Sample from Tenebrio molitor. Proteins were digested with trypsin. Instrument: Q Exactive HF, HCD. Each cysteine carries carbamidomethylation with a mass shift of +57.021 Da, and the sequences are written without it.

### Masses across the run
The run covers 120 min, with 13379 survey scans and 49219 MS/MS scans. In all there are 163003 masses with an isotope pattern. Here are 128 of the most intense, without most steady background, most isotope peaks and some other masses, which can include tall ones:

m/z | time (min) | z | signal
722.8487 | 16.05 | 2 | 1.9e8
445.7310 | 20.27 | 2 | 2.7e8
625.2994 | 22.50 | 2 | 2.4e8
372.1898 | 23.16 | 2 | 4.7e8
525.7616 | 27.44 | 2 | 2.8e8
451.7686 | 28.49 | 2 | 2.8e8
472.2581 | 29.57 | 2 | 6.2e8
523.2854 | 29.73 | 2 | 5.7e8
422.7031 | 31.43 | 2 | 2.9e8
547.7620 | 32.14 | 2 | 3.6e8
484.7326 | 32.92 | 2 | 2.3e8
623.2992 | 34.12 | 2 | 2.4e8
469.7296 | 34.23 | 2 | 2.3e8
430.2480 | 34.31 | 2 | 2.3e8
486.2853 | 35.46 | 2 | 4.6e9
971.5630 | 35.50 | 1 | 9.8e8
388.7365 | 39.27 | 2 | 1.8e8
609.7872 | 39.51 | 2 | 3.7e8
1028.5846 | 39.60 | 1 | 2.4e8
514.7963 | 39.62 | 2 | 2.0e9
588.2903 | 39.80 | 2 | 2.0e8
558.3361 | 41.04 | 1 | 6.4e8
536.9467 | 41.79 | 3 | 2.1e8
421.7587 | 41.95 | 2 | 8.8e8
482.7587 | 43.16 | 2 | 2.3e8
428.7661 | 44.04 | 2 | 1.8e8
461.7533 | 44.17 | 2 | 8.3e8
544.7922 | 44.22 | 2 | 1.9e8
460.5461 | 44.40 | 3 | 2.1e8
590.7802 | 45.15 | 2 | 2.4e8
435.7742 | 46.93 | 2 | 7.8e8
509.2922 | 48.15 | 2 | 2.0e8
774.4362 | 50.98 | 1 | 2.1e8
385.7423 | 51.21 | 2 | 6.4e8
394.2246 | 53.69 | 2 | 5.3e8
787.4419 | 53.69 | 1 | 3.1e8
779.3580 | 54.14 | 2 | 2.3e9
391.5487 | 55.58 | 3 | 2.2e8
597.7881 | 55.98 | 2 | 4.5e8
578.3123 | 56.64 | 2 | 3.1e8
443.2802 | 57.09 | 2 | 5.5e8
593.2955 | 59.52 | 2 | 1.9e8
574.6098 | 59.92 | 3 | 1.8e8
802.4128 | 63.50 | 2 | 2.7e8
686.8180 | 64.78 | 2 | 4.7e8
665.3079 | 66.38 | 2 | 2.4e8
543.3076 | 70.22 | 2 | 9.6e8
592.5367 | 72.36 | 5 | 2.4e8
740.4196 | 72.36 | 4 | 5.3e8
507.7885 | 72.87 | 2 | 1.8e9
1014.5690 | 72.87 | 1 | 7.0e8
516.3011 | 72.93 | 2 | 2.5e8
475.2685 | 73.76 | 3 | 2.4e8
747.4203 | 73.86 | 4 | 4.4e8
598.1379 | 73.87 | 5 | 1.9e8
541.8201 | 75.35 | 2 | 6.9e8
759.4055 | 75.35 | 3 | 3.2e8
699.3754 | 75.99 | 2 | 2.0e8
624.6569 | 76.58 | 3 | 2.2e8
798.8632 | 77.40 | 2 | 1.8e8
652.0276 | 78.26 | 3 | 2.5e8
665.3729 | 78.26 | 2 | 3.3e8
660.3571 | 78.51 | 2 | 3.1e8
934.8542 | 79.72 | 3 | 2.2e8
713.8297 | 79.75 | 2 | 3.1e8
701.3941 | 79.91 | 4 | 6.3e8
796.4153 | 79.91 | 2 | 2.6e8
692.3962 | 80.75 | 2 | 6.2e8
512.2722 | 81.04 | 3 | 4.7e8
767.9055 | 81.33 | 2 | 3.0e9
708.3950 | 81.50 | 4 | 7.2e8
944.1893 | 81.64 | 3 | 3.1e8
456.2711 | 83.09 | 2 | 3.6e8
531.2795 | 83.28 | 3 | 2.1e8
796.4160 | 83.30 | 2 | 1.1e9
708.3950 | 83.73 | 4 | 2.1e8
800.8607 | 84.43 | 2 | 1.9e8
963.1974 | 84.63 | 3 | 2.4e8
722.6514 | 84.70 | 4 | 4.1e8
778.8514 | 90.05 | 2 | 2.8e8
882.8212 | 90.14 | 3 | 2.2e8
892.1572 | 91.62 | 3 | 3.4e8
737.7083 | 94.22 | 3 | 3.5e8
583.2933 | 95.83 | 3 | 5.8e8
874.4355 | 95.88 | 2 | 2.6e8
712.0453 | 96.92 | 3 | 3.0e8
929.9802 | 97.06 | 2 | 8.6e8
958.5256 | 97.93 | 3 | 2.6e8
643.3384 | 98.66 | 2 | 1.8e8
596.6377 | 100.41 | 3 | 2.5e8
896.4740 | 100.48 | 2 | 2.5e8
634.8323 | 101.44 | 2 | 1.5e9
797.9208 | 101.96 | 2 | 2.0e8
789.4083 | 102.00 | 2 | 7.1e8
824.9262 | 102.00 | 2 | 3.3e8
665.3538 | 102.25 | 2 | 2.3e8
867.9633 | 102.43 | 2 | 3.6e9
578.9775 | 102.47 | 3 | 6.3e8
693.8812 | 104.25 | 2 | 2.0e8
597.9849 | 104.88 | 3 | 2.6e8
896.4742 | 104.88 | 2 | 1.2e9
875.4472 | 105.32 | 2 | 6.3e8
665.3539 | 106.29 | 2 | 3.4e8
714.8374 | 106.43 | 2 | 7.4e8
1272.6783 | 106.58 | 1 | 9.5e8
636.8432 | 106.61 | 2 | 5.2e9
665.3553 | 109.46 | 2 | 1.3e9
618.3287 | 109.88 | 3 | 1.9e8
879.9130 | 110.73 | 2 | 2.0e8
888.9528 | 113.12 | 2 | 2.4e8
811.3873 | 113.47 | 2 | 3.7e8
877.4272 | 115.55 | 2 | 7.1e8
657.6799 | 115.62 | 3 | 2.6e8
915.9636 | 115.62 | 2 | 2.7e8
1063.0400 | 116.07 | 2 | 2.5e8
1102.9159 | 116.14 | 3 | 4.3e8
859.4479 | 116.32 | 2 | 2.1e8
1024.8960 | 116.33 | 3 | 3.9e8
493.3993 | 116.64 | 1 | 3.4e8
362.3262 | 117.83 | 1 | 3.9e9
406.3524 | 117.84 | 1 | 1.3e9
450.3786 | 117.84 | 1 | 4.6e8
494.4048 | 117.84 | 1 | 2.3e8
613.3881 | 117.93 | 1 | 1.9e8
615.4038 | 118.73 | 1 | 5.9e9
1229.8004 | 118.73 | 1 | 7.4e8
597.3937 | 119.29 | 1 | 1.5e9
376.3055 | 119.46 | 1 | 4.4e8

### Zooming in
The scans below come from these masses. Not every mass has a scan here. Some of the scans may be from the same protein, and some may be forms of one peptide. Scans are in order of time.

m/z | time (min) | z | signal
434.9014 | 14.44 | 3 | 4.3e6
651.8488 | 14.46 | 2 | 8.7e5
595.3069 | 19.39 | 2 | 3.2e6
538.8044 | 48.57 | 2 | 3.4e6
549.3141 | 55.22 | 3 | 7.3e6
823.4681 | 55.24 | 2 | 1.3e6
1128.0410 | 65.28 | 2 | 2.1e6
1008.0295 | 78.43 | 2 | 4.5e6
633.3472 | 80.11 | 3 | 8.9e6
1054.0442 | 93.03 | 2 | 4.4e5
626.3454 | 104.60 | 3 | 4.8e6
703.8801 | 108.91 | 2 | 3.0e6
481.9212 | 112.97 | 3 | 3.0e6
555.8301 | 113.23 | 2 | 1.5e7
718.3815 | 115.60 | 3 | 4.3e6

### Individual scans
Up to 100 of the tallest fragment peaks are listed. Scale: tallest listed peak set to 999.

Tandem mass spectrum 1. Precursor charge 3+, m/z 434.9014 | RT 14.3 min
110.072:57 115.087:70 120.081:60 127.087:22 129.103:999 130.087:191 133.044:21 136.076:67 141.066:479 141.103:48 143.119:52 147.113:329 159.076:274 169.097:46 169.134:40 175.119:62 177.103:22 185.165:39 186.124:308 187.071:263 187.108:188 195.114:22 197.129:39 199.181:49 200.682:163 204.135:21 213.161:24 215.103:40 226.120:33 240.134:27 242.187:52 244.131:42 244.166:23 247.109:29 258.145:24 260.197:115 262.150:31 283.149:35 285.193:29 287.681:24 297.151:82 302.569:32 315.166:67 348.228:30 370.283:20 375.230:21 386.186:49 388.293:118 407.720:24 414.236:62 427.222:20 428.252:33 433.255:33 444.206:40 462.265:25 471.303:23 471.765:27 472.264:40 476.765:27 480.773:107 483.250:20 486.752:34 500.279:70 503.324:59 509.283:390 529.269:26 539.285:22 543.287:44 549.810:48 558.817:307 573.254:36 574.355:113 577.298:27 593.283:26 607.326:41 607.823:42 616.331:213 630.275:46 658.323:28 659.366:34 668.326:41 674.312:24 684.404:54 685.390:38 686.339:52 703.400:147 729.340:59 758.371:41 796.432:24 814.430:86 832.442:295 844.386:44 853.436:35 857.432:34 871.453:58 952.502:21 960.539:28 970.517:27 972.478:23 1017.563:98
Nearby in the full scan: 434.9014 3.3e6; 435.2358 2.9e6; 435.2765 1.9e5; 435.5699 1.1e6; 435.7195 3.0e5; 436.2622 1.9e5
Top candidate: ADVGKEEADKLK 99%
From: GMP synthase (glutamine-hydrolyzing) (GEV33_011216, A0A8J6HC16)
Assignments:
mz,ion
129.103,y_1-H2O
130.087,y_1-NH3
147.113,y_1
159.076,a_2
186.124,internal-GK
187.071,b_2
187.108,internal-DV-CO
215.103,internal-DV
242.187,y_2-H2O
244.131,internal-DK
258.145,a_3
260.197,y_2
285.193,internal-VGK
287.681,y_5^2
315.166,internal-GKE
370.283,y_3-H2O
388.293,y_3
407.720,y_7-H2O^2
414.236,internal-VGKE
428.252,internal-ADKL
444.206,internal-GKEE
471.765,y_8-H2O^2
472.264,y_8-NH3^2
480.773,y_8^2
500.279,y_9-H2O^2
503.324,y_4
509.283,y_9^2
549.810,y_10-H2O^2
558.817,y_10^2
574.355,y_5
607.326,y_11-H2O^2
607.823,y_11-NH3^2
616.331,y_11^2
685.390,y_6-H2O
703.400,y_6
729.340,b_7
814.430,y_7-H2O
832.442,y_7
960.539,y_8
1017.563,y_9

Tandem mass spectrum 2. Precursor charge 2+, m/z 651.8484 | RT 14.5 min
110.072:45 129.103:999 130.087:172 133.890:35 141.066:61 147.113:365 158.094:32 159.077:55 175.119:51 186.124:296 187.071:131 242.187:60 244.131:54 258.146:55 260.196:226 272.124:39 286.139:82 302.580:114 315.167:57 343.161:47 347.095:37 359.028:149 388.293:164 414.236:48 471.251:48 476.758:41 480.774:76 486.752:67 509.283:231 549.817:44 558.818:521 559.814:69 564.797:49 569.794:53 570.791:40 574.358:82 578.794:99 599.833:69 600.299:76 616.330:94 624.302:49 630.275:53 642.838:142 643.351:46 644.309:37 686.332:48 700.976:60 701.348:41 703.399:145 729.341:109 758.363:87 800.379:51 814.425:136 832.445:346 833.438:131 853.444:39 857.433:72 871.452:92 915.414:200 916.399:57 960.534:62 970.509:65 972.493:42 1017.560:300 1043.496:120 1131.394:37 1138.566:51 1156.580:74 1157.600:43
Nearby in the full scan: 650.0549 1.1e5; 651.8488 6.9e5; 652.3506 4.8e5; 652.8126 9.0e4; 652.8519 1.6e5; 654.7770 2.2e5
Same neutral mass as scan 1, at another charge and at about the same time. Shared peaks include that scan's y_6, y_7, y_8, y_8^2, y_9, y_9^2, y_10^2 and y_11^2.
Top candidate: ADVGKEEADKLK 99%
From: GMP synthase (glutamine-hydrolyzing) (GEV33_011216, A0A8J6HC16)
Assignments:
mz,ion
129.103,y_1-H2O
130.087,y_1-NH3
147.113,y_1
159.077,a_2
186.124,internal-GK
187.071,b_2
242.187,y_2-H2O
244.131,internal-DK
258.146,a_3
260.196,y_2
272.124,internal-DVG
286.139,b_3
315.167,a_4
343.161,b_4
388.293,y_3
414.236,internal-VGKE
471.251,b_5
480.774,y_8^2
509.283,y_9^2
549.817,y_10-H2O^2
558.818,y_10^2
569.794,b_11-H2O^2
574.358,y_5
578.794,b_11^2
600.299,b_6
616.330,y_11^2
642.838,p-H2O^2
701.348,a_7
703.399,y_6
729.341,b_7
800.379,b_8
814.425,y_7-H2O
832.445,y_7
915.414,b_9
960.534,y_8
1017.560,y_9
1043.496,b_10
1138.566,b_11-H2O
1156.580,b_11

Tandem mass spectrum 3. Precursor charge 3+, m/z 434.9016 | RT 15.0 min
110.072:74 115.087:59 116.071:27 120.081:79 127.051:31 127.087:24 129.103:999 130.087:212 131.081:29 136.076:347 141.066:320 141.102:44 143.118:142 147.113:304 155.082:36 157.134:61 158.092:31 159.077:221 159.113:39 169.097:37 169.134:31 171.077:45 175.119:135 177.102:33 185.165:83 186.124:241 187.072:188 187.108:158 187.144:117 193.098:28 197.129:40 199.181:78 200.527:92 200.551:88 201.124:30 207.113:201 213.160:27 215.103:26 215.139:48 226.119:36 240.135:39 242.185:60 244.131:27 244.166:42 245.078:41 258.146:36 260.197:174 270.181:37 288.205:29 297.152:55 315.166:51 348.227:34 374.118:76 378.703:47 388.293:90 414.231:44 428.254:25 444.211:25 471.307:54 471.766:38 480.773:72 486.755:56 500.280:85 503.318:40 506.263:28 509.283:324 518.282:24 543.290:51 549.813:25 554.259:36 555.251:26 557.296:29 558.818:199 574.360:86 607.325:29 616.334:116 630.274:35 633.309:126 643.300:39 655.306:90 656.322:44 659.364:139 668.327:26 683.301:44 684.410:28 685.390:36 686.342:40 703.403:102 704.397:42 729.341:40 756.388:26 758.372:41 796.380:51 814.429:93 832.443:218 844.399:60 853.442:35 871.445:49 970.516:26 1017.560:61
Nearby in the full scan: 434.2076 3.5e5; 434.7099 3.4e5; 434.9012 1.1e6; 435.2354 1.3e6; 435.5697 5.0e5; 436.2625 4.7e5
Same precursor as scan 1. The peaks in common include that scan's y_5, y_6, y_7, y_8^2, y_9, y_9^2, y_10^2 and y_11^2.
Top candidate: ADVGKEEADKLK 99%
From: GMP synthase (glutamine-hydrolyzing) (GEV33_011216, A0A8J6HC16)
Assignments:
mz,ion
129.103,y_1-H2O
130.087,y_1-NH3
147.113,y_1
159.077,a_2
187.072,b_2
242.185,y_2-H2O
258.146,a_3
260.197,y_2
315.166,internal-GKE
388.293,y_3
428.254,internal-ADKL
444.211,internal-GKEE
471.766,y_8-H2O^2
480.773,y_8^2
500.280,y_9-H2O^2
503.318,y_4
509.283,y_9^2
549.813,y_10-H2O^2
558.818,y_10^2
574.360,y_5
607.325,y_11-H2O^2
616.334,y_11^2
685.390,y_6-H2O
703.403,y_6
729.341,b_7
814.429,y_7-H2O
832.443,y_7
1017.560,y_9

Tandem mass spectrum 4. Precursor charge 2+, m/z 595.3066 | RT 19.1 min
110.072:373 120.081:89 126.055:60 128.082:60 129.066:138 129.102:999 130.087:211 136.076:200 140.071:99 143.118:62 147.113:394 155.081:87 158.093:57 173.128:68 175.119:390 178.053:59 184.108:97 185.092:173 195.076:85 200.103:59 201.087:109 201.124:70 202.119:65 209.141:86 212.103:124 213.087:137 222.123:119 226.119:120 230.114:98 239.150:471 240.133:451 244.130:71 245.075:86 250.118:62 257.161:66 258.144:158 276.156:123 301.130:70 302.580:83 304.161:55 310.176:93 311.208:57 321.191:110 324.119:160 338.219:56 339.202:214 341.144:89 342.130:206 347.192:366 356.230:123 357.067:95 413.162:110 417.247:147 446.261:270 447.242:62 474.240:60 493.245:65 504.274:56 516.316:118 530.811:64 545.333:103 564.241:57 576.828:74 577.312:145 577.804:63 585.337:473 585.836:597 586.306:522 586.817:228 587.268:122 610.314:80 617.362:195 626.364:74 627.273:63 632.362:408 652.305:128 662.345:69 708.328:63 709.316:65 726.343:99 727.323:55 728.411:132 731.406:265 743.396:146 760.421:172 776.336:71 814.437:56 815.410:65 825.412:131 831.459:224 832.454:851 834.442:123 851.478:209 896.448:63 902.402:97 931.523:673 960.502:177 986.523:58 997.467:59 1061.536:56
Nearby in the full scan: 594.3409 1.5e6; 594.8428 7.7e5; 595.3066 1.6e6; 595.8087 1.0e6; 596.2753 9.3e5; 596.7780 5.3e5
Top candidate: QTEAQSVVAEK 99%
From: GMP synthase (glutamine-hydrolyzing) (GEV33_011216, A0A8J6HC16)
Assignments:
mz,ion
129.102,y_1-H2O
130.087,y_1-NH3
147.113,y_1
202.119,a_2
212.103,b_2-H2O
213.087,b_2-NH3
230.114,b_2
258.144,y_2-H2O
276.156,y_2
341.144,b_3-H2O
342.130,b_3-NH3
347.192,y_3
446.261,y_4
545.333,y_5
586.306,p-H2O^2
627.273,b_6-H2O
632.362,y_6
726.343,b_7-H2O
727.323,b_7-NH3
743.396,y_7-NH3
760.421,y_7
814.437,y_8-NH3
825.412,b_8-H2O
831.459,y_8
896.448,b_9-H2O
960.502,y_9

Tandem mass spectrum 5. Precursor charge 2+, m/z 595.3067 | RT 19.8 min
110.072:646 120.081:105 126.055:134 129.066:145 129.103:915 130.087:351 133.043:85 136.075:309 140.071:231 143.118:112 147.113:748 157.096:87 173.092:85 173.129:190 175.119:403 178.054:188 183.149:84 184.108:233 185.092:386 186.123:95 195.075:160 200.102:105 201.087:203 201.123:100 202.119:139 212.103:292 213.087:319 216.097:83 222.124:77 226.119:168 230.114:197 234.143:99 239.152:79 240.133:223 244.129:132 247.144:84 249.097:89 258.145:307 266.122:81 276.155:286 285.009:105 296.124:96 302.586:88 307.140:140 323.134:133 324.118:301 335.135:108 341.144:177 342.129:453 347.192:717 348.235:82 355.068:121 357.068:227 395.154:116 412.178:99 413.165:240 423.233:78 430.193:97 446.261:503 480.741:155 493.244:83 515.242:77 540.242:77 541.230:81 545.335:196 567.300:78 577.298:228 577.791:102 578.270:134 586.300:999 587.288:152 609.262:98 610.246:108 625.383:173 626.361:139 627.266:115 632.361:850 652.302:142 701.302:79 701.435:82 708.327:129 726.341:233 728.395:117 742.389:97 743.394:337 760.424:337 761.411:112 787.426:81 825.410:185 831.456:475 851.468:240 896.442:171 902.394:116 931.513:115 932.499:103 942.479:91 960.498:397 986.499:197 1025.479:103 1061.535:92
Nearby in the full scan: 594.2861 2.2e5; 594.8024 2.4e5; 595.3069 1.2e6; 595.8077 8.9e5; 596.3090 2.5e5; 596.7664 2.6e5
Same precursor as scan 4. The peaks in common include that scan's y_2, y_3, y_4, y_5, y_6, y_7, y_8 and y_9.
Top candidate: QTEAQSVVAEK 99%
From: GMP synthase (glutamine-hydrolyzing) (GEV33_011216, A0A8J6HC16)
Assignments:
mz,ion
129.103,y_1-H2O
130.087,y_1-NH3
147.113,y_1
173.092,internal-EA-CO
200.102,internal-AQ
201.087,internal-EA
202.119,a_2
212.103,b_2-H2O
213.087,b_2-NH3
216.097,internal-QS
230.114,b_2
258.145,y_2-H2O
276.155,y_2
341.144,b_3-H2O
342.129,b_3-NH3
347.192,y_3
412.178,b_4-H2O
413.165,b_4-NH3
430.193,b_4
446.261,y_4
540.242,b_5-H2O
541.230,b_5-NH3
545.335,y_5
586.300,p-H2O^2
632.361,y_6
726.341,b_7-H2O
743.394,y_7-NH3
760.424,y_7
825.410,b_8-H2O
831.456,y_8
896.442,b_9-H2O
960.498,y_9

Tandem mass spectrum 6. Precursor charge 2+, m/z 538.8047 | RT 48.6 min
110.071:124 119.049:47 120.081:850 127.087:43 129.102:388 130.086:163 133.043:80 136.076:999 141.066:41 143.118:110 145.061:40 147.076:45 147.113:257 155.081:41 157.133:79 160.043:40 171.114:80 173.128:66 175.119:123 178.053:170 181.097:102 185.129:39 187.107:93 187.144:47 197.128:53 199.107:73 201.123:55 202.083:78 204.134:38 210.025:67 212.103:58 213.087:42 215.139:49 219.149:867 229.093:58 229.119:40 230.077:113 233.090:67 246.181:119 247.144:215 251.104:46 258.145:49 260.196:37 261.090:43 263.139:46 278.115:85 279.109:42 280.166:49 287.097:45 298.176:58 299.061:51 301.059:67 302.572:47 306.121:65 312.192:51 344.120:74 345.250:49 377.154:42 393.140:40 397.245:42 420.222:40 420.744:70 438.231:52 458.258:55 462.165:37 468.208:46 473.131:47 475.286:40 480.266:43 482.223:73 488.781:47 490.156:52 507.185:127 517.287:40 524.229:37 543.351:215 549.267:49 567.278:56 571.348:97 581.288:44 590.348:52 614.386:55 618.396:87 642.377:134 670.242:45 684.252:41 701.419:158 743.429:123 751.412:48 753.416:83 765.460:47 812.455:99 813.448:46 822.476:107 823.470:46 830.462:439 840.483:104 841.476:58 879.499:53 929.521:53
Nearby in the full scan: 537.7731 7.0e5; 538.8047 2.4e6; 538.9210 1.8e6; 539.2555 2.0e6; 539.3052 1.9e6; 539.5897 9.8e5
Top candidate: FVESAPTVVK 99%
From: GMP synthase (glutamine-hydrolyzing) (GEV33_011216, A0A8J6HC16)
Assignments:
mz,ion
120.081,immonium F
129.102,y_1-H2O
130.086,y_1-NH3
147.113,y_1
219.149,a_2
246.181,y_2
247.144,b_2
280.166,internal-PTV-H2O
298.176,internal-PTV
345.250,y_3
397.245,internal-PTVV
543.351,y_5
614.386,y_6
701.419,y_7
812.455,y_8-H2O
830.462,y_8

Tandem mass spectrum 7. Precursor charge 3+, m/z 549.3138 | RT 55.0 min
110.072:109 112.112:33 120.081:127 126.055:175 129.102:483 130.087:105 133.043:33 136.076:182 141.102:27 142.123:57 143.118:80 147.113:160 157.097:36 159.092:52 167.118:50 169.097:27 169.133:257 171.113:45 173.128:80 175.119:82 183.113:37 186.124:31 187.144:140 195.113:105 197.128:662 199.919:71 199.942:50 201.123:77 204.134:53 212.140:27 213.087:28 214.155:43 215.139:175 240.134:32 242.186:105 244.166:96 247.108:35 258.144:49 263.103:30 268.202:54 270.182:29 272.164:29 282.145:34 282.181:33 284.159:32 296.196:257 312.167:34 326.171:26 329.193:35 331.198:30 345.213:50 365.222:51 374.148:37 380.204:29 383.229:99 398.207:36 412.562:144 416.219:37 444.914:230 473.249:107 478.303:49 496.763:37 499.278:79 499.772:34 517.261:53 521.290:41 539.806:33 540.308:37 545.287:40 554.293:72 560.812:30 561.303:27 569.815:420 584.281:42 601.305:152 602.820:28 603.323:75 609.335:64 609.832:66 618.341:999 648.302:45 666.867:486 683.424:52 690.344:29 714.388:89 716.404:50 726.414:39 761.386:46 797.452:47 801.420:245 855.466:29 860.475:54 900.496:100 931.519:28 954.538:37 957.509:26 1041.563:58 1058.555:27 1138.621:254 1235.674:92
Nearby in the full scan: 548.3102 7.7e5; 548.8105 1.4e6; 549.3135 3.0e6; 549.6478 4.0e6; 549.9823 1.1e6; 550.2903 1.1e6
Top candidate: LTVPPPSGVDRPVSPK 99%
From: GMP synthase (glutamine-hydrolyzing) (GEV33_011216, A0A8J6HC16)
Assignments:
mz,ion
129.102,y_1-H2O
130.087,y_1-NH3
147.113,y_1
157.097,y_3-H2O^2
167.118,internal-PP-CO
173.128,internal-TV-CO
183.113,internal-TV-H2O
187.144,a_2
195.113,internal-PP
197.128,b_2-H2O
201.123,internal-TV
215.139,b_2
244.166,y_2
282.145,internal-PPS
284.159,internal-PVS
296.196,b_3-H2O
331.198,y_3
444.914,y_13^3
521.290,y_10^2
560.812,y_11-H2O^2
561.303,y_11-NH3^2
569.815,y_11^2
609.335,y_12-H2O^2
609.832,y_12-NH3^2
618.341,y_12^2
666.867,y_13^2
683.424,y_6
716.404,y_14^2
954.538,y_9
1041.563,y_10
1138.621,y_11
1235.674,y_12

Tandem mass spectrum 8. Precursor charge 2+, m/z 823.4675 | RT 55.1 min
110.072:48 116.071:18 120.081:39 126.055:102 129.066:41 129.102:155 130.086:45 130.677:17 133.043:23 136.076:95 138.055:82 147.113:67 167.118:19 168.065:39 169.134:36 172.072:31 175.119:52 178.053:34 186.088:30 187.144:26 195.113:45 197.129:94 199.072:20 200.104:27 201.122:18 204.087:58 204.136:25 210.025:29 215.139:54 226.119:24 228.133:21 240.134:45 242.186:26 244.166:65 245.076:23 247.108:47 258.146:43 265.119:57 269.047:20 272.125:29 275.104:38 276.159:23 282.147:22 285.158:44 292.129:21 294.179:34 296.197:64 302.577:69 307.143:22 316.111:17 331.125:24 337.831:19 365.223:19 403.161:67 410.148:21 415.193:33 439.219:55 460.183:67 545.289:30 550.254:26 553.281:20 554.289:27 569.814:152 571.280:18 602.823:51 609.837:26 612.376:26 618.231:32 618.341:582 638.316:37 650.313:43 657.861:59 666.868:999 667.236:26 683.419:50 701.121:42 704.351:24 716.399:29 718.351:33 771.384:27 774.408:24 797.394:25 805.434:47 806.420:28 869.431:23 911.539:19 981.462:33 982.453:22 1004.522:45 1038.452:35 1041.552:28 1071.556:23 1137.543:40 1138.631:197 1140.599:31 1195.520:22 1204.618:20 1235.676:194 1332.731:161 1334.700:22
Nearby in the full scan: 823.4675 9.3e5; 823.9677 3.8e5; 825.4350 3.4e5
The same neutral mass as scan 7, in a different charge state and at about the same time. Recurring here: scan 7's y_2, y_6, y_11, y_11^2, y_12, y_12^2, y_13^2 and y_14^2.
Top candidate: LTVPPPSGVDRPVSPK 99%
From: GMP synthase (glutamine-hydrolyzing) (GEV33_011216, A0A8J6HC16)
Assignments:
mz,ion
129.102,y_1-H2O
130.086,y_1-NH3
147.113,y_1
167.118,internal-PP-CO
187.144,a_2
195.113,internal-PP
197.129,b_2-H2O
201.122,internal-TV
215.139,b_2
244.166,y_2
272.125,internal-GVD
282.147,internal-PPS
294.179,internal-VPP
296.197,b_3-H2O
569.814,y_11^2
618.341,y_12^2
657.861,y_13-H2O^2
666.868,y_13^2
683.419,y_6
716.399,y_14^2
1138.631,y_11
1235.676,y_12
1332.731,y_13

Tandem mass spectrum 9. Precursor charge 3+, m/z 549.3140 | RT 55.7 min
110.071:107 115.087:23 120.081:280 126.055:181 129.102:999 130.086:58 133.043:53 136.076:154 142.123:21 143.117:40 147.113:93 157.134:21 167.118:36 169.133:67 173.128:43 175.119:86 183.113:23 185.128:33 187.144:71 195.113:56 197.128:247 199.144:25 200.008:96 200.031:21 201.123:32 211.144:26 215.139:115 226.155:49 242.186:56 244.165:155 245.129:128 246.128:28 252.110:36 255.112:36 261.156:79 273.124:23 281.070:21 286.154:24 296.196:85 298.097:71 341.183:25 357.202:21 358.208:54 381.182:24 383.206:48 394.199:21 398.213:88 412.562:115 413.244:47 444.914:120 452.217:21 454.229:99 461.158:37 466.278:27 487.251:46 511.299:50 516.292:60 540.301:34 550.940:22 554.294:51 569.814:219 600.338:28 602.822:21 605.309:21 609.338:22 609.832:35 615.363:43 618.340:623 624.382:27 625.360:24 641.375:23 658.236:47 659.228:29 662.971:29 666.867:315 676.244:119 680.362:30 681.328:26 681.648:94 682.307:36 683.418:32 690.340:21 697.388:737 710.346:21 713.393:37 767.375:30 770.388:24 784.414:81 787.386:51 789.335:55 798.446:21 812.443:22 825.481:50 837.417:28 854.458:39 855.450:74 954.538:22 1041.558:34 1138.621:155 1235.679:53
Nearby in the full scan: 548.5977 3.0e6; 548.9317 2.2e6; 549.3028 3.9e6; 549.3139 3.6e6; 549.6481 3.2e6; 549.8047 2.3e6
Same neutral mass as scan 8, in a different charge state. Recurring here: that scan's y_1, y_2, y_6, y_11, y_11^2, y_12, y_12^2 and y_13^2.
Top candidate: LTVPPPSGVDRPVSPK 99%
From: GMP synthase (glutamine-hydrolyzing) (GEV33_011216, A0A8J6HC16)
Assignments:
mz,ion
129.102,y_1-H2O
130.086,y_1-NH3
147.113,y_1
187.144,a_2
197.128,b_2-H2O
215.139,b_2
226.155,y_2-H2O
244.165,y_2
296.196,b_3-H2O
341.183,internal-PSGV
444.914,y_13^3
569.814,y_11^2
609.338,y_12-H2O^2
609.832,y_12-NH3^2
618.340,y_12^2
666.867,y_13^2
683.418,y_6
798.446,y_7
954.538,y_9
1041.558,y_10
1138.621,y_11
1235.679,y_12

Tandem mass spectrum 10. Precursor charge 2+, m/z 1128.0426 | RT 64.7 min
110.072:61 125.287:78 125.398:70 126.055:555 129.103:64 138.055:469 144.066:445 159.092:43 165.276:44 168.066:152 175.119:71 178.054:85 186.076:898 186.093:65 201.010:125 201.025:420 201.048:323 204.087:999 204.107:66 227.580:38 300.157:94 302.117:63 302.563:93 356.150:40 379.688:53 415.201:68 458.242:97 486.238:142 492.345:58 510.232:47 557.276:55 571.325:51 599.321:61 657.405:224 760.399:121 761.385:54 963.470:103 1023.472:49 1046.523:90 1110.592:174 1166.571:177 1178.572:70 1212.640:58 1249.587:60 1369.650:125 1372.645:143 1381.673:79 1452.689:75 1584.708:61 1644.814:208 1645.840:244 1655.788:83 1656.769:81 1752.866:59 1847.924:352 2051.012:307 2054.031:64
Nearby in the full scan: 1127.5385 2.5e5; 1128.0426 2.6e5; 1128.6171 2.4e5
Top candidate: no confident match

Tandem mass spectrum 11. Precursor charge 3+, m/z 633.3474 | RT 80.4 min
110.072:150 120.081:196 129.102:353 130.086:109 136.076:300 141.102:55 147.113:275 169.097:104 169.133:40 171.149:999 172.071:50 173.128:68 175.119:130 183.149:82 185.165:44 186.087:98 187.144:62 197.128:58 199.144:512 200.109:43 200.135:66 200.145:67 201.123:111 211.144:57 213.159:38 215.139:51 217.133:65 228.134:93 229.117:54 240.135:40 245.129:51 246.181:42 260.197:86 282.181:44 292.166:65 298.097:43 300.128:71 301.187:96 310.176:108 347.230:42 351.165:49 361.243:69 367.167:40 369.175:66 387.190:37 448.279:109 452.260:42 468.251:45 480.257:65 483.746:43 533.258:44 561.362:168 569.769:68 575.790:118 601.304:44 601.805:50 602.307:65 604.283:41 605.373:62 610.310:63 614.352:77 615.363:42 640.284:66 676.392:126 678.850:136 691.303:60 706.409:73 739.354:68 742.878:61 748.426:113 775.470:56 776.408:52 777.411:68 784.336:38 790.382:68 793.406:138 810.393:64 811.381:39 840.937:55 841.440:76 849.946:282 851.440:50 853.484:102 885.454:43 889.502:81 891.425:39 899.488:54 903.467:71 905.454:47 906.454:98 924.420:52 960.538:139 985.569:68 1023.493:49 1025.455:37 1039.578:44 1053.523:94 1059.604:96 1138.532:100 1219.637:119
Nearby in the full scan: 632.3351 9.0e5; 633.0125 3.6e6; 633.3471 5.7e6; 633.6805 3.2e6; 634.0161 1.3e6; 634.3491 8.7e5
Top candidate: unidentified

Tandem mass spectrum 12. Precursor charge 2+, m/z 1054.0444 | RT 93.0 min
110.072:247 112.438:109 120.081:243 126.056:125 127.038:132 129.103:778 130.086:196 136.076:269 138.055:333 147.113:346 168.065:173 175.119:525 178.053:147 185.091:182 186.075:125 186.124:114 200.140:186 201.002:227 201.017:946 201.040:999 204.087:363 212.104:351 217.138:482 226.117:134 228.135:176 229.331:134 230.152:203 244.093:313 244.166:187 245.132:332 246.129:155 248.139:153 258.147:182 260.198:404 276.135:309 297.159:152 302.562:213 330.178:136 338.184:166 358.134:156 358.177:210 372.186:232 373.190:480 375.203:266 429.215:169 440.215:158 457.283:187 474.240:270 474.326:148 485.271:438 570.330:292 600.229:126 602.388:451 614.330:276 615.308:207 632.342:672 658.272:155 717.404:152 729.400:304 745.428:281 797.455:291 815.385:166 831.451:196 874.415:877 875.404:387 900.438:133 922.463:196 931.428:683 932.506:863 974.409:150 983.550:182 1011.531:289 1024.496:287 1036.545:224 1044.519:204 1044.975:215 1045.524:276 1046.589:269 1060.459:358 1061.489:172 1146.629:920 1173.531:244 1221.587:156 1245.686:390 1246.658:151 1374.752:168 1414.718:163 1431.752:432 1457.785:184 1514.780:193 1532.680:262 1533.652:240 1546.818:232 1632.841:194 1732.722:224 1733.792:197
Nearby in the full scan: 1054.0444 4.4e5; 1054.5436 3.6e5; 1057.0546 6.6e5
Top candidate: MIQTSNGEVTITNDGATILK picked at isotope +1 99%
From: T-complex protein 1 subunit delta (GEV33_000834, A0A8J6HWR0)
Assignments:
mz,ion
129.103,y_1-H2O
130.086,y_1-NH3
147.113,y_1
217.138,a_2
244.093,internal-DGA
245.132,b_2
260.198,y_2
358.134,internal-NDGA
373.190,b_3
474.240,b_4
474.326,y_4
602.388,y_6
717.404,y_7
831.451,y_8
922.463,y_18-H2O^2
932.506,y_9
1044.519,p-H2O^2
1061.489,b_10
1146.629,y_11
1245.686,y_12
1374.752,y_13
1414.718,y_14-NH3
1431.752,y_14
1632.841,y_16
1733.792,b_17

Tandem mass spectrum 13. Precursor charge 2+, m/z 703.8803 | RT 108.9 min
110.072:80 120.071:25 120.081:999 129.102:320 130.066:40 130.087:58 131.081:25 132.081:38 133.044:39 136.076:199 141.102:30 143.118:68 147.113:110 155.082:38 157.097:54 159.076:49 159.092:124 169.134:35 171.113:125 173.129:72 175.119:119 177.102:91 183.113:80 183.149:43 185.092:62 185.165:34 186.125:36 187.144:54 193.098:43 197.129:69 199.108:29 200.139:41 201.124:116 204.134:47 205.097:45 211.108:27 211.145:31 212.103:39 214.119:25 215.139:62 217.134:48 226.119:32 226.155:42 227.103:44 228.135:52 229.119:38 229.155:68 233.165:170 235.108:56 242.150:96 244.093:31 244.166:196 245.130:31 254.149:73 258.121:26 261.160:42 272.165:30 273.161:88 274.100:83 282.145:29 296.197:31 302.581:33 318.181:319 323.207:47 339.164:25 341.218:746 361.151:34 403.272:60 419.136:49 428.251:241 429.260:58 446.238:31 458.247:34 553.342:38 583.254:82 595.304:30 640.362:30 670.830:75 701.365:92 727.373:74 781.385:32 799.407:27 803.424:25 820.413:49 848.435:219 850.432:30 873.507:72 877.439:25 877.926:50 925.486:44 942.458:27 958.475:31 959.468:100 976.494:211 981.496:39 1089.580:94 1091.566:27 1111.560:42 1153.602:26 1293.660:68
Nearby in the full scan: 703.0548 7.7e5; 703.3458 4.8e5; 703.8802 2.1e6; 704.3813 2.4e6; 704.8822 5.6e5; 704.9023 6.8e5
Top candidate: IGFIQFCISPPK 99%
From: T-complex protein 1 subunit delta (GEV33_000834, A0A8J6HWR0)
Assignments:
mz,ion
120.081,immonium F
129.102,y_1-H2O
130.087,y_1-NH3
133.044,immonium C(cam)
143.118,a_2
147.113,y_1
157.097,internal-SP-CO
171.113,b_2
173.129,internal-IS-CO
177.102,internal-GF-CO
183.113,internal-IS-H2O
185.092,internal-SP
201.124,internal-IS
205.097,internal-GF
226.155,y_2-H2O
233.165,internal-FI-CO
242.150,internal-IQ
244.166,y_2
261.160,internal-FI
282.145,internal-SPP
318.181,b_3
323.207,y_3-H2O
341.218,y_3
428.251,y_4
446.238,internal-GFIQ
701.365,y_6
848.435,y_7
958.475,y_8-H2O
959.468,y_8-NH3
976.494,y_8
1089.580,y_9
1293.660,y_11

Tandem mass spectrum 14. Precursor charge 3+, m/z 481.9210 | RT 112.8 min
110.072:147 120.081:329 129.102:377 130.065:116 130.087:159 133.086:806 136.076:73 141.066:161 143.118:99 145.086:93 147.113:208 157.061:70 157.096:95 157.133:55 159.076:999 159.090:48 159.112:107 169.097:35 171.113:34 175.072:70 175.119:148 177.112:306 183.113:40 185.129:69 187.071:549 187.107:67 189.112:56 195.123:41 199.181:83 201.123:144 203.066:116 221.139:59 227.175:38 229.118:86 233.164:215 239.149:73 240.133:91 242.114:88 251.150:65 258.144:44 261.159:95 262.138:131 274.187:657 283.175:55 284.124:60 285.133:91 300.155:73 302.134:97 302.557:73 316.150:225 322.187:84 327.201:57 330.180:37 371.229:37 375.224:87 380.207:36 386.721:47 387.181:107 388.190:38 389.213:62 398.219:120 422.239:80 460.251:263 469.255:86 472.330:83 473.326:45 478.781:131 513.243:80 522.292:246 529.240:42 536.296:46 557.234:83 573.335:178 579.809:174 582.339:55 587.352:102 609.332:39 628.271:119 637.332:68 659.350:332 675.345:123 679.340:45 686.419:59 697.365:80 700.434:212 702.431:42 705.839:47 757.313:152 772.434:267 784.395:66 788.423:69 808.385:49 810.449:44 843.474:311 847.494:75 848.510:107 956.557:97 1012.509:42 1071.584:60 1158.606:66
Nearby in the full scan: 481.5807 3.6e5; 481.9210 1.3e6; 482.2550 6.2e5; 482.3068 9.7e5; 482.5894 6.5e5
Top candidate: DAVSDLALHFLDK 99%
From: T-complex protein 1 subunit delta (GEV33_000834, A0A8J6HWR0)
Assignments:
mz,ion
110.072,immonium H
120.081,immonium F
129.102,y_1-H2O
130.087,y_1-NH3
147.113,y_1
159.076,a_2
187.071,b_2
258.144,a_3
262.138,y_2
284.124,internal-VSD-H2O
300.155,internal-DLA
302.134,internal-VSD
316.150,internal-SDL
322.187,internal-ALH
330.180,y_5^2
375.224,y_3
386.721,y_6^2
398.219,internal-LHF
422.239,y_7^2
469.255,internal-ALHF
478.781,y_8^2
513.243,internal-HFLD
522.292,y_4
536.296,y_9^2
579.809,y_10^2
659.350,y_5
772.434,y_6
843.474,y_7
956.557,y_8
1071.584,y_9
1158.606,y_10

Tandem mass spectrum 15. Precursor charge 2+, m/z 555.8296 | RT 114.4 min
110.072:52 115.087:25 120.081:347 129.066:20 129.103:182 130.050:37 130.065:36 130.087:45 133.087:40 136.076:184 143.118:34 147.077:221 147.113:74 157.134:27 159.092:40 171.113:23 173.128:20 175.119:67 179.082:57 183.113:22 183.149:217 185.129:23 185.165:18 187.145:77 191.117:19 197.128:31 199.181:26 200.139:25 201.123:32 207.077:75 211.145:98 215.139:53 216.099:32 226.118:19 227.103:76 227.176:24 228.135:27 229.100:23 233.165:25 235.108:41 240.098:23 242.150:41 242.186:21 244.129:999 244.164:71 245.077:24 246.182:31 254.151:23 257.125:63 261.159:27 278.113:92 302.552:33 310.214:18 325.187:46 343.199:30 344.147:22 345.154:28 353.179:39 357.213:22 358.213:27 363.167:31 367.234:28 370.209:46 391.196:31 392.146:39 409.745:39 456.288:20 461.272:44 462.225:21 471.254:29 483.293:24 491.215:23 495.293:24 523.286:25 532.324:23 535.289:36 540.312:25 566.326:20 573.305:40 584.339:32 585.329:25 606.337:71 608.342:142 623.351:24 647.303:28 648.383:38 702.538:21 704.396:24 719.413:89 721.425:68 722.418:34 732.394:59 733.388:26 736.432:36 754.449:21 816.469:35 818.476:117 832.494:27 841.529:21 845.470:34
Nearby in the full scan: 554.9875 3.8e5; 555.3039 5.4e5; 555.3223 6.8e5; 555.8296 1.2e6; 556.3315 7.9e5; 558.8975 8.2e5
Top candidate: IGPGGLINLEK 40%
From: Ras-GEF domain-containing protein (GEV33_013676, A0A8J6H6Q4), if the peptide is right
Assignments:
mz,ion
129.103,y_1-H2O
130.087,y_1-NH3
143.118,a_2
147.113,y_1
171.113,b_2
325.187,b_4
495.293,b_6
722.418,b_8
818.476,b_9-NH3

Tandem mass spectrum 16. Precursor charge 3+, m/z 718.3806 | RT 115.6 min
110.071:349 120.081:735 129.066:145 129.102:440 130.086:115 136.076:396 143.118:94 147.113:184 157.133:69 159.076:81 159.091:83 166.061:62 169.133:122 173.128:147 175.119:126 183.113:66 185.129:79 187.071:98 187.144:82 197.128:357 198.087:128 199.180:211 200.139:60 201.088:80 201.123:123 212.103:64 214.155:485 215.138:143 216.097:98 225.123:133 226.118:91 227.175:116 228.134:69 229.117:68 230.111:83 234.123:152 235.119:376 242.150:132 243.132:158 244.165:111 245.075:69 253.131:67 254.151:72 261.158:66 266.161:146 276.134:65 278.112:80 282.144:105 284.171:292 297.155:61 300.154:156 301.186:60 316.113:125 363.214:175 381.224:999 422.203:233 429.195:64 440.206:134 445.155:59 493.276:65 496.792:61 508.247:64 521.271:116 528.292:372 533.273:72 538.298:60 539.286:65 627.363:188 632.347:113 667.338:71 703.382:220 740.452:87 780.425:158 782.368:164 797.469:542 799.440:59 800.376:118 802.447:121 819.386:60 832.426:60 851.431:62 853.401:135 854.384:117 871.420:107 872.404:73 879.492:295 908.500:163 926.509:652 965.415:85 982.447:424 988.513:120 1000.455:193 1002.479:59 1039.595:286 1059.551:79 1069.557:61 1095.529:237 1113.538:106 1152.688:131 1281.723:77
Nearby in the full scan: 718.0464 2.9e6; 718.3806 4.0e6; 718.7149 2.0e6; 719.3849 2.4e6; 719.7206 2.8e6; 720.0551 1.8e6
Top candidate: QIGGTVEDAELIEGLVFPHK picked at isotope +1 99%
From: T-complex protein 1 subunit delta (GEV33_000834, A0A8J6HWR0)
Assignments:
mz,ion
110.071,immonium H
120.081,immonium F
129.102,y_1-H2O
130.086,y_1-NH3
147.113,y_1
159.076,internal-GT
173.128,internal-TV-CO
183.113,internal-TV-H2O
187.071,internal-DA
198.087,internal-GGT-H2O
199.180,internal-LI-CO
201.088,internal-AE
201.123,internal-TV
214.155,a_2
215.138,internal-EL-CO
216.097,internal-GGT
225.123,b_2-NH3
227.175,internal-LI
228.134,internal-IGG
229.117,internal-VE
235.119,internal-PH
242.150,b_2
243.132,internal-EL
245.075,internal-ED
266.161,y_2-H2O
282.144,b_3-NH3
284.171,y_2
300.154,internal-IEG
316.113,internal-EDA
363.214,y_3-H2O
381.224,y_3
429.195,internal-DAEL
440.206,b_5-NH3
445.155,internal-EDAE
528.292,y_4
538.298,b_6-H2O
539.286,b_6-NH3
627.363,y_5
632.347,y_11-H2O^2
667.338,b_7-H2O
740.452,y_6
782.368,b_8-H2O
797.469,y_7
800.376,b_8
853.401,b_9-H2O
854.384,b_9-NH3
871.420,b_9
908.500,y_8-H2O
926.509,y_8
982.447,b_10-H2O
1000.455,b_10
1039.595,y_9
1095.529,b_11-H2O
1113.538,b_11
1152.688,y_10
1281.723,y_11

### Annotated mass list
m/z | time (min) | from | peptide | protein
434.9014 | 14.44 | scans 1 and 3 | ADVGKEEADKLK | GMP synthase (glutamine-hydrolyzing) (A0A8J6HC16)
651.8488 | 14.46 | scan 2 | ADVGKEEADKLK | GMP synthase (glutamine-hydrolyzing) (A0A8J6HC16)
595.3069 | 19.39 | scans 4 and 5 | QTEAQSVVAEK | GMP synthase (glutamine-hydrolyzing) (A0A8J6HC16)
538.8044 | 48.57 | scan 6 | FVESAPTVVK | GMP synthase (glutamine-hydrolyzing) (A0A8J6HC16)
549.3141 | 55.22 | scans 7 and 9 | LTVPPPSGVDRPVSPK | GMP synthase (glutamine-hydrolyzing) (A0A8J6HC16)
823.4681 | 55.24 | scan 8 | LTVPPPSGVDRPVSPK | GMP synthase (glutamine-hydrolyzing) (A0A8J6HC16)
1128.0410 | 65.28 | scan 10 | unassigned | -
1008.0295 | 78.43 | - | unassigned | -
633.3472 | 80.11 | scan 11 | unassigned | -
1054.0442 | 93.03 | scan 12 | MIQTSNGEVTITNDGATILK picked at isotope +1 | T-complex protein 1 subunit delta (A0A8J6HWR0)
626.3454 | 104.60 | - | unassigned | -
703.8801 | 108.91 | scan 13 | IGFIQFCISPPK | T-complex protein 1 subunit delta (A0A8J6HWR0)
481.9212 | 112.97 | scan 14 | DAVSDLALHFLDK | T-complex protein 1 subunit delta (A0A8J6HWR0)
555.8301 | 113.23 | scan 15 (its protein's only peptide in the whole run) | IGPGGLINLEK (only a guess) | Ras-GEF domain-containing protein (A0A8J6H6Q4), if the peptide is right (rests on one peptide)
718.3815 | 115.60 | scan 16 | QIGGTVEDAELIEGLVFPHK picked at isotope +1 | T-complex protein 1 subunit delta (A0A8J6HWR0)

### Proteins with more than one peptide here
- Scans 1, 2, 3, 4, 5, 6, 7, 8 and 9: 4 peptides of GMP synthase (glutamine-hydrolyzing) (GEV33_011216, A0A8J6HC16). These scans cover residues 1595-1621 and 1715-1736 of its 1786 residues.
- Scans 12, 13, 14 and 16: 4 peptides of T-complex protein 1 subunit delta (GEV33_000834, A0A8J6HWR0). These scans cover residues 52-71, 208-227, 242-253 and 303-315 of its 563 residues.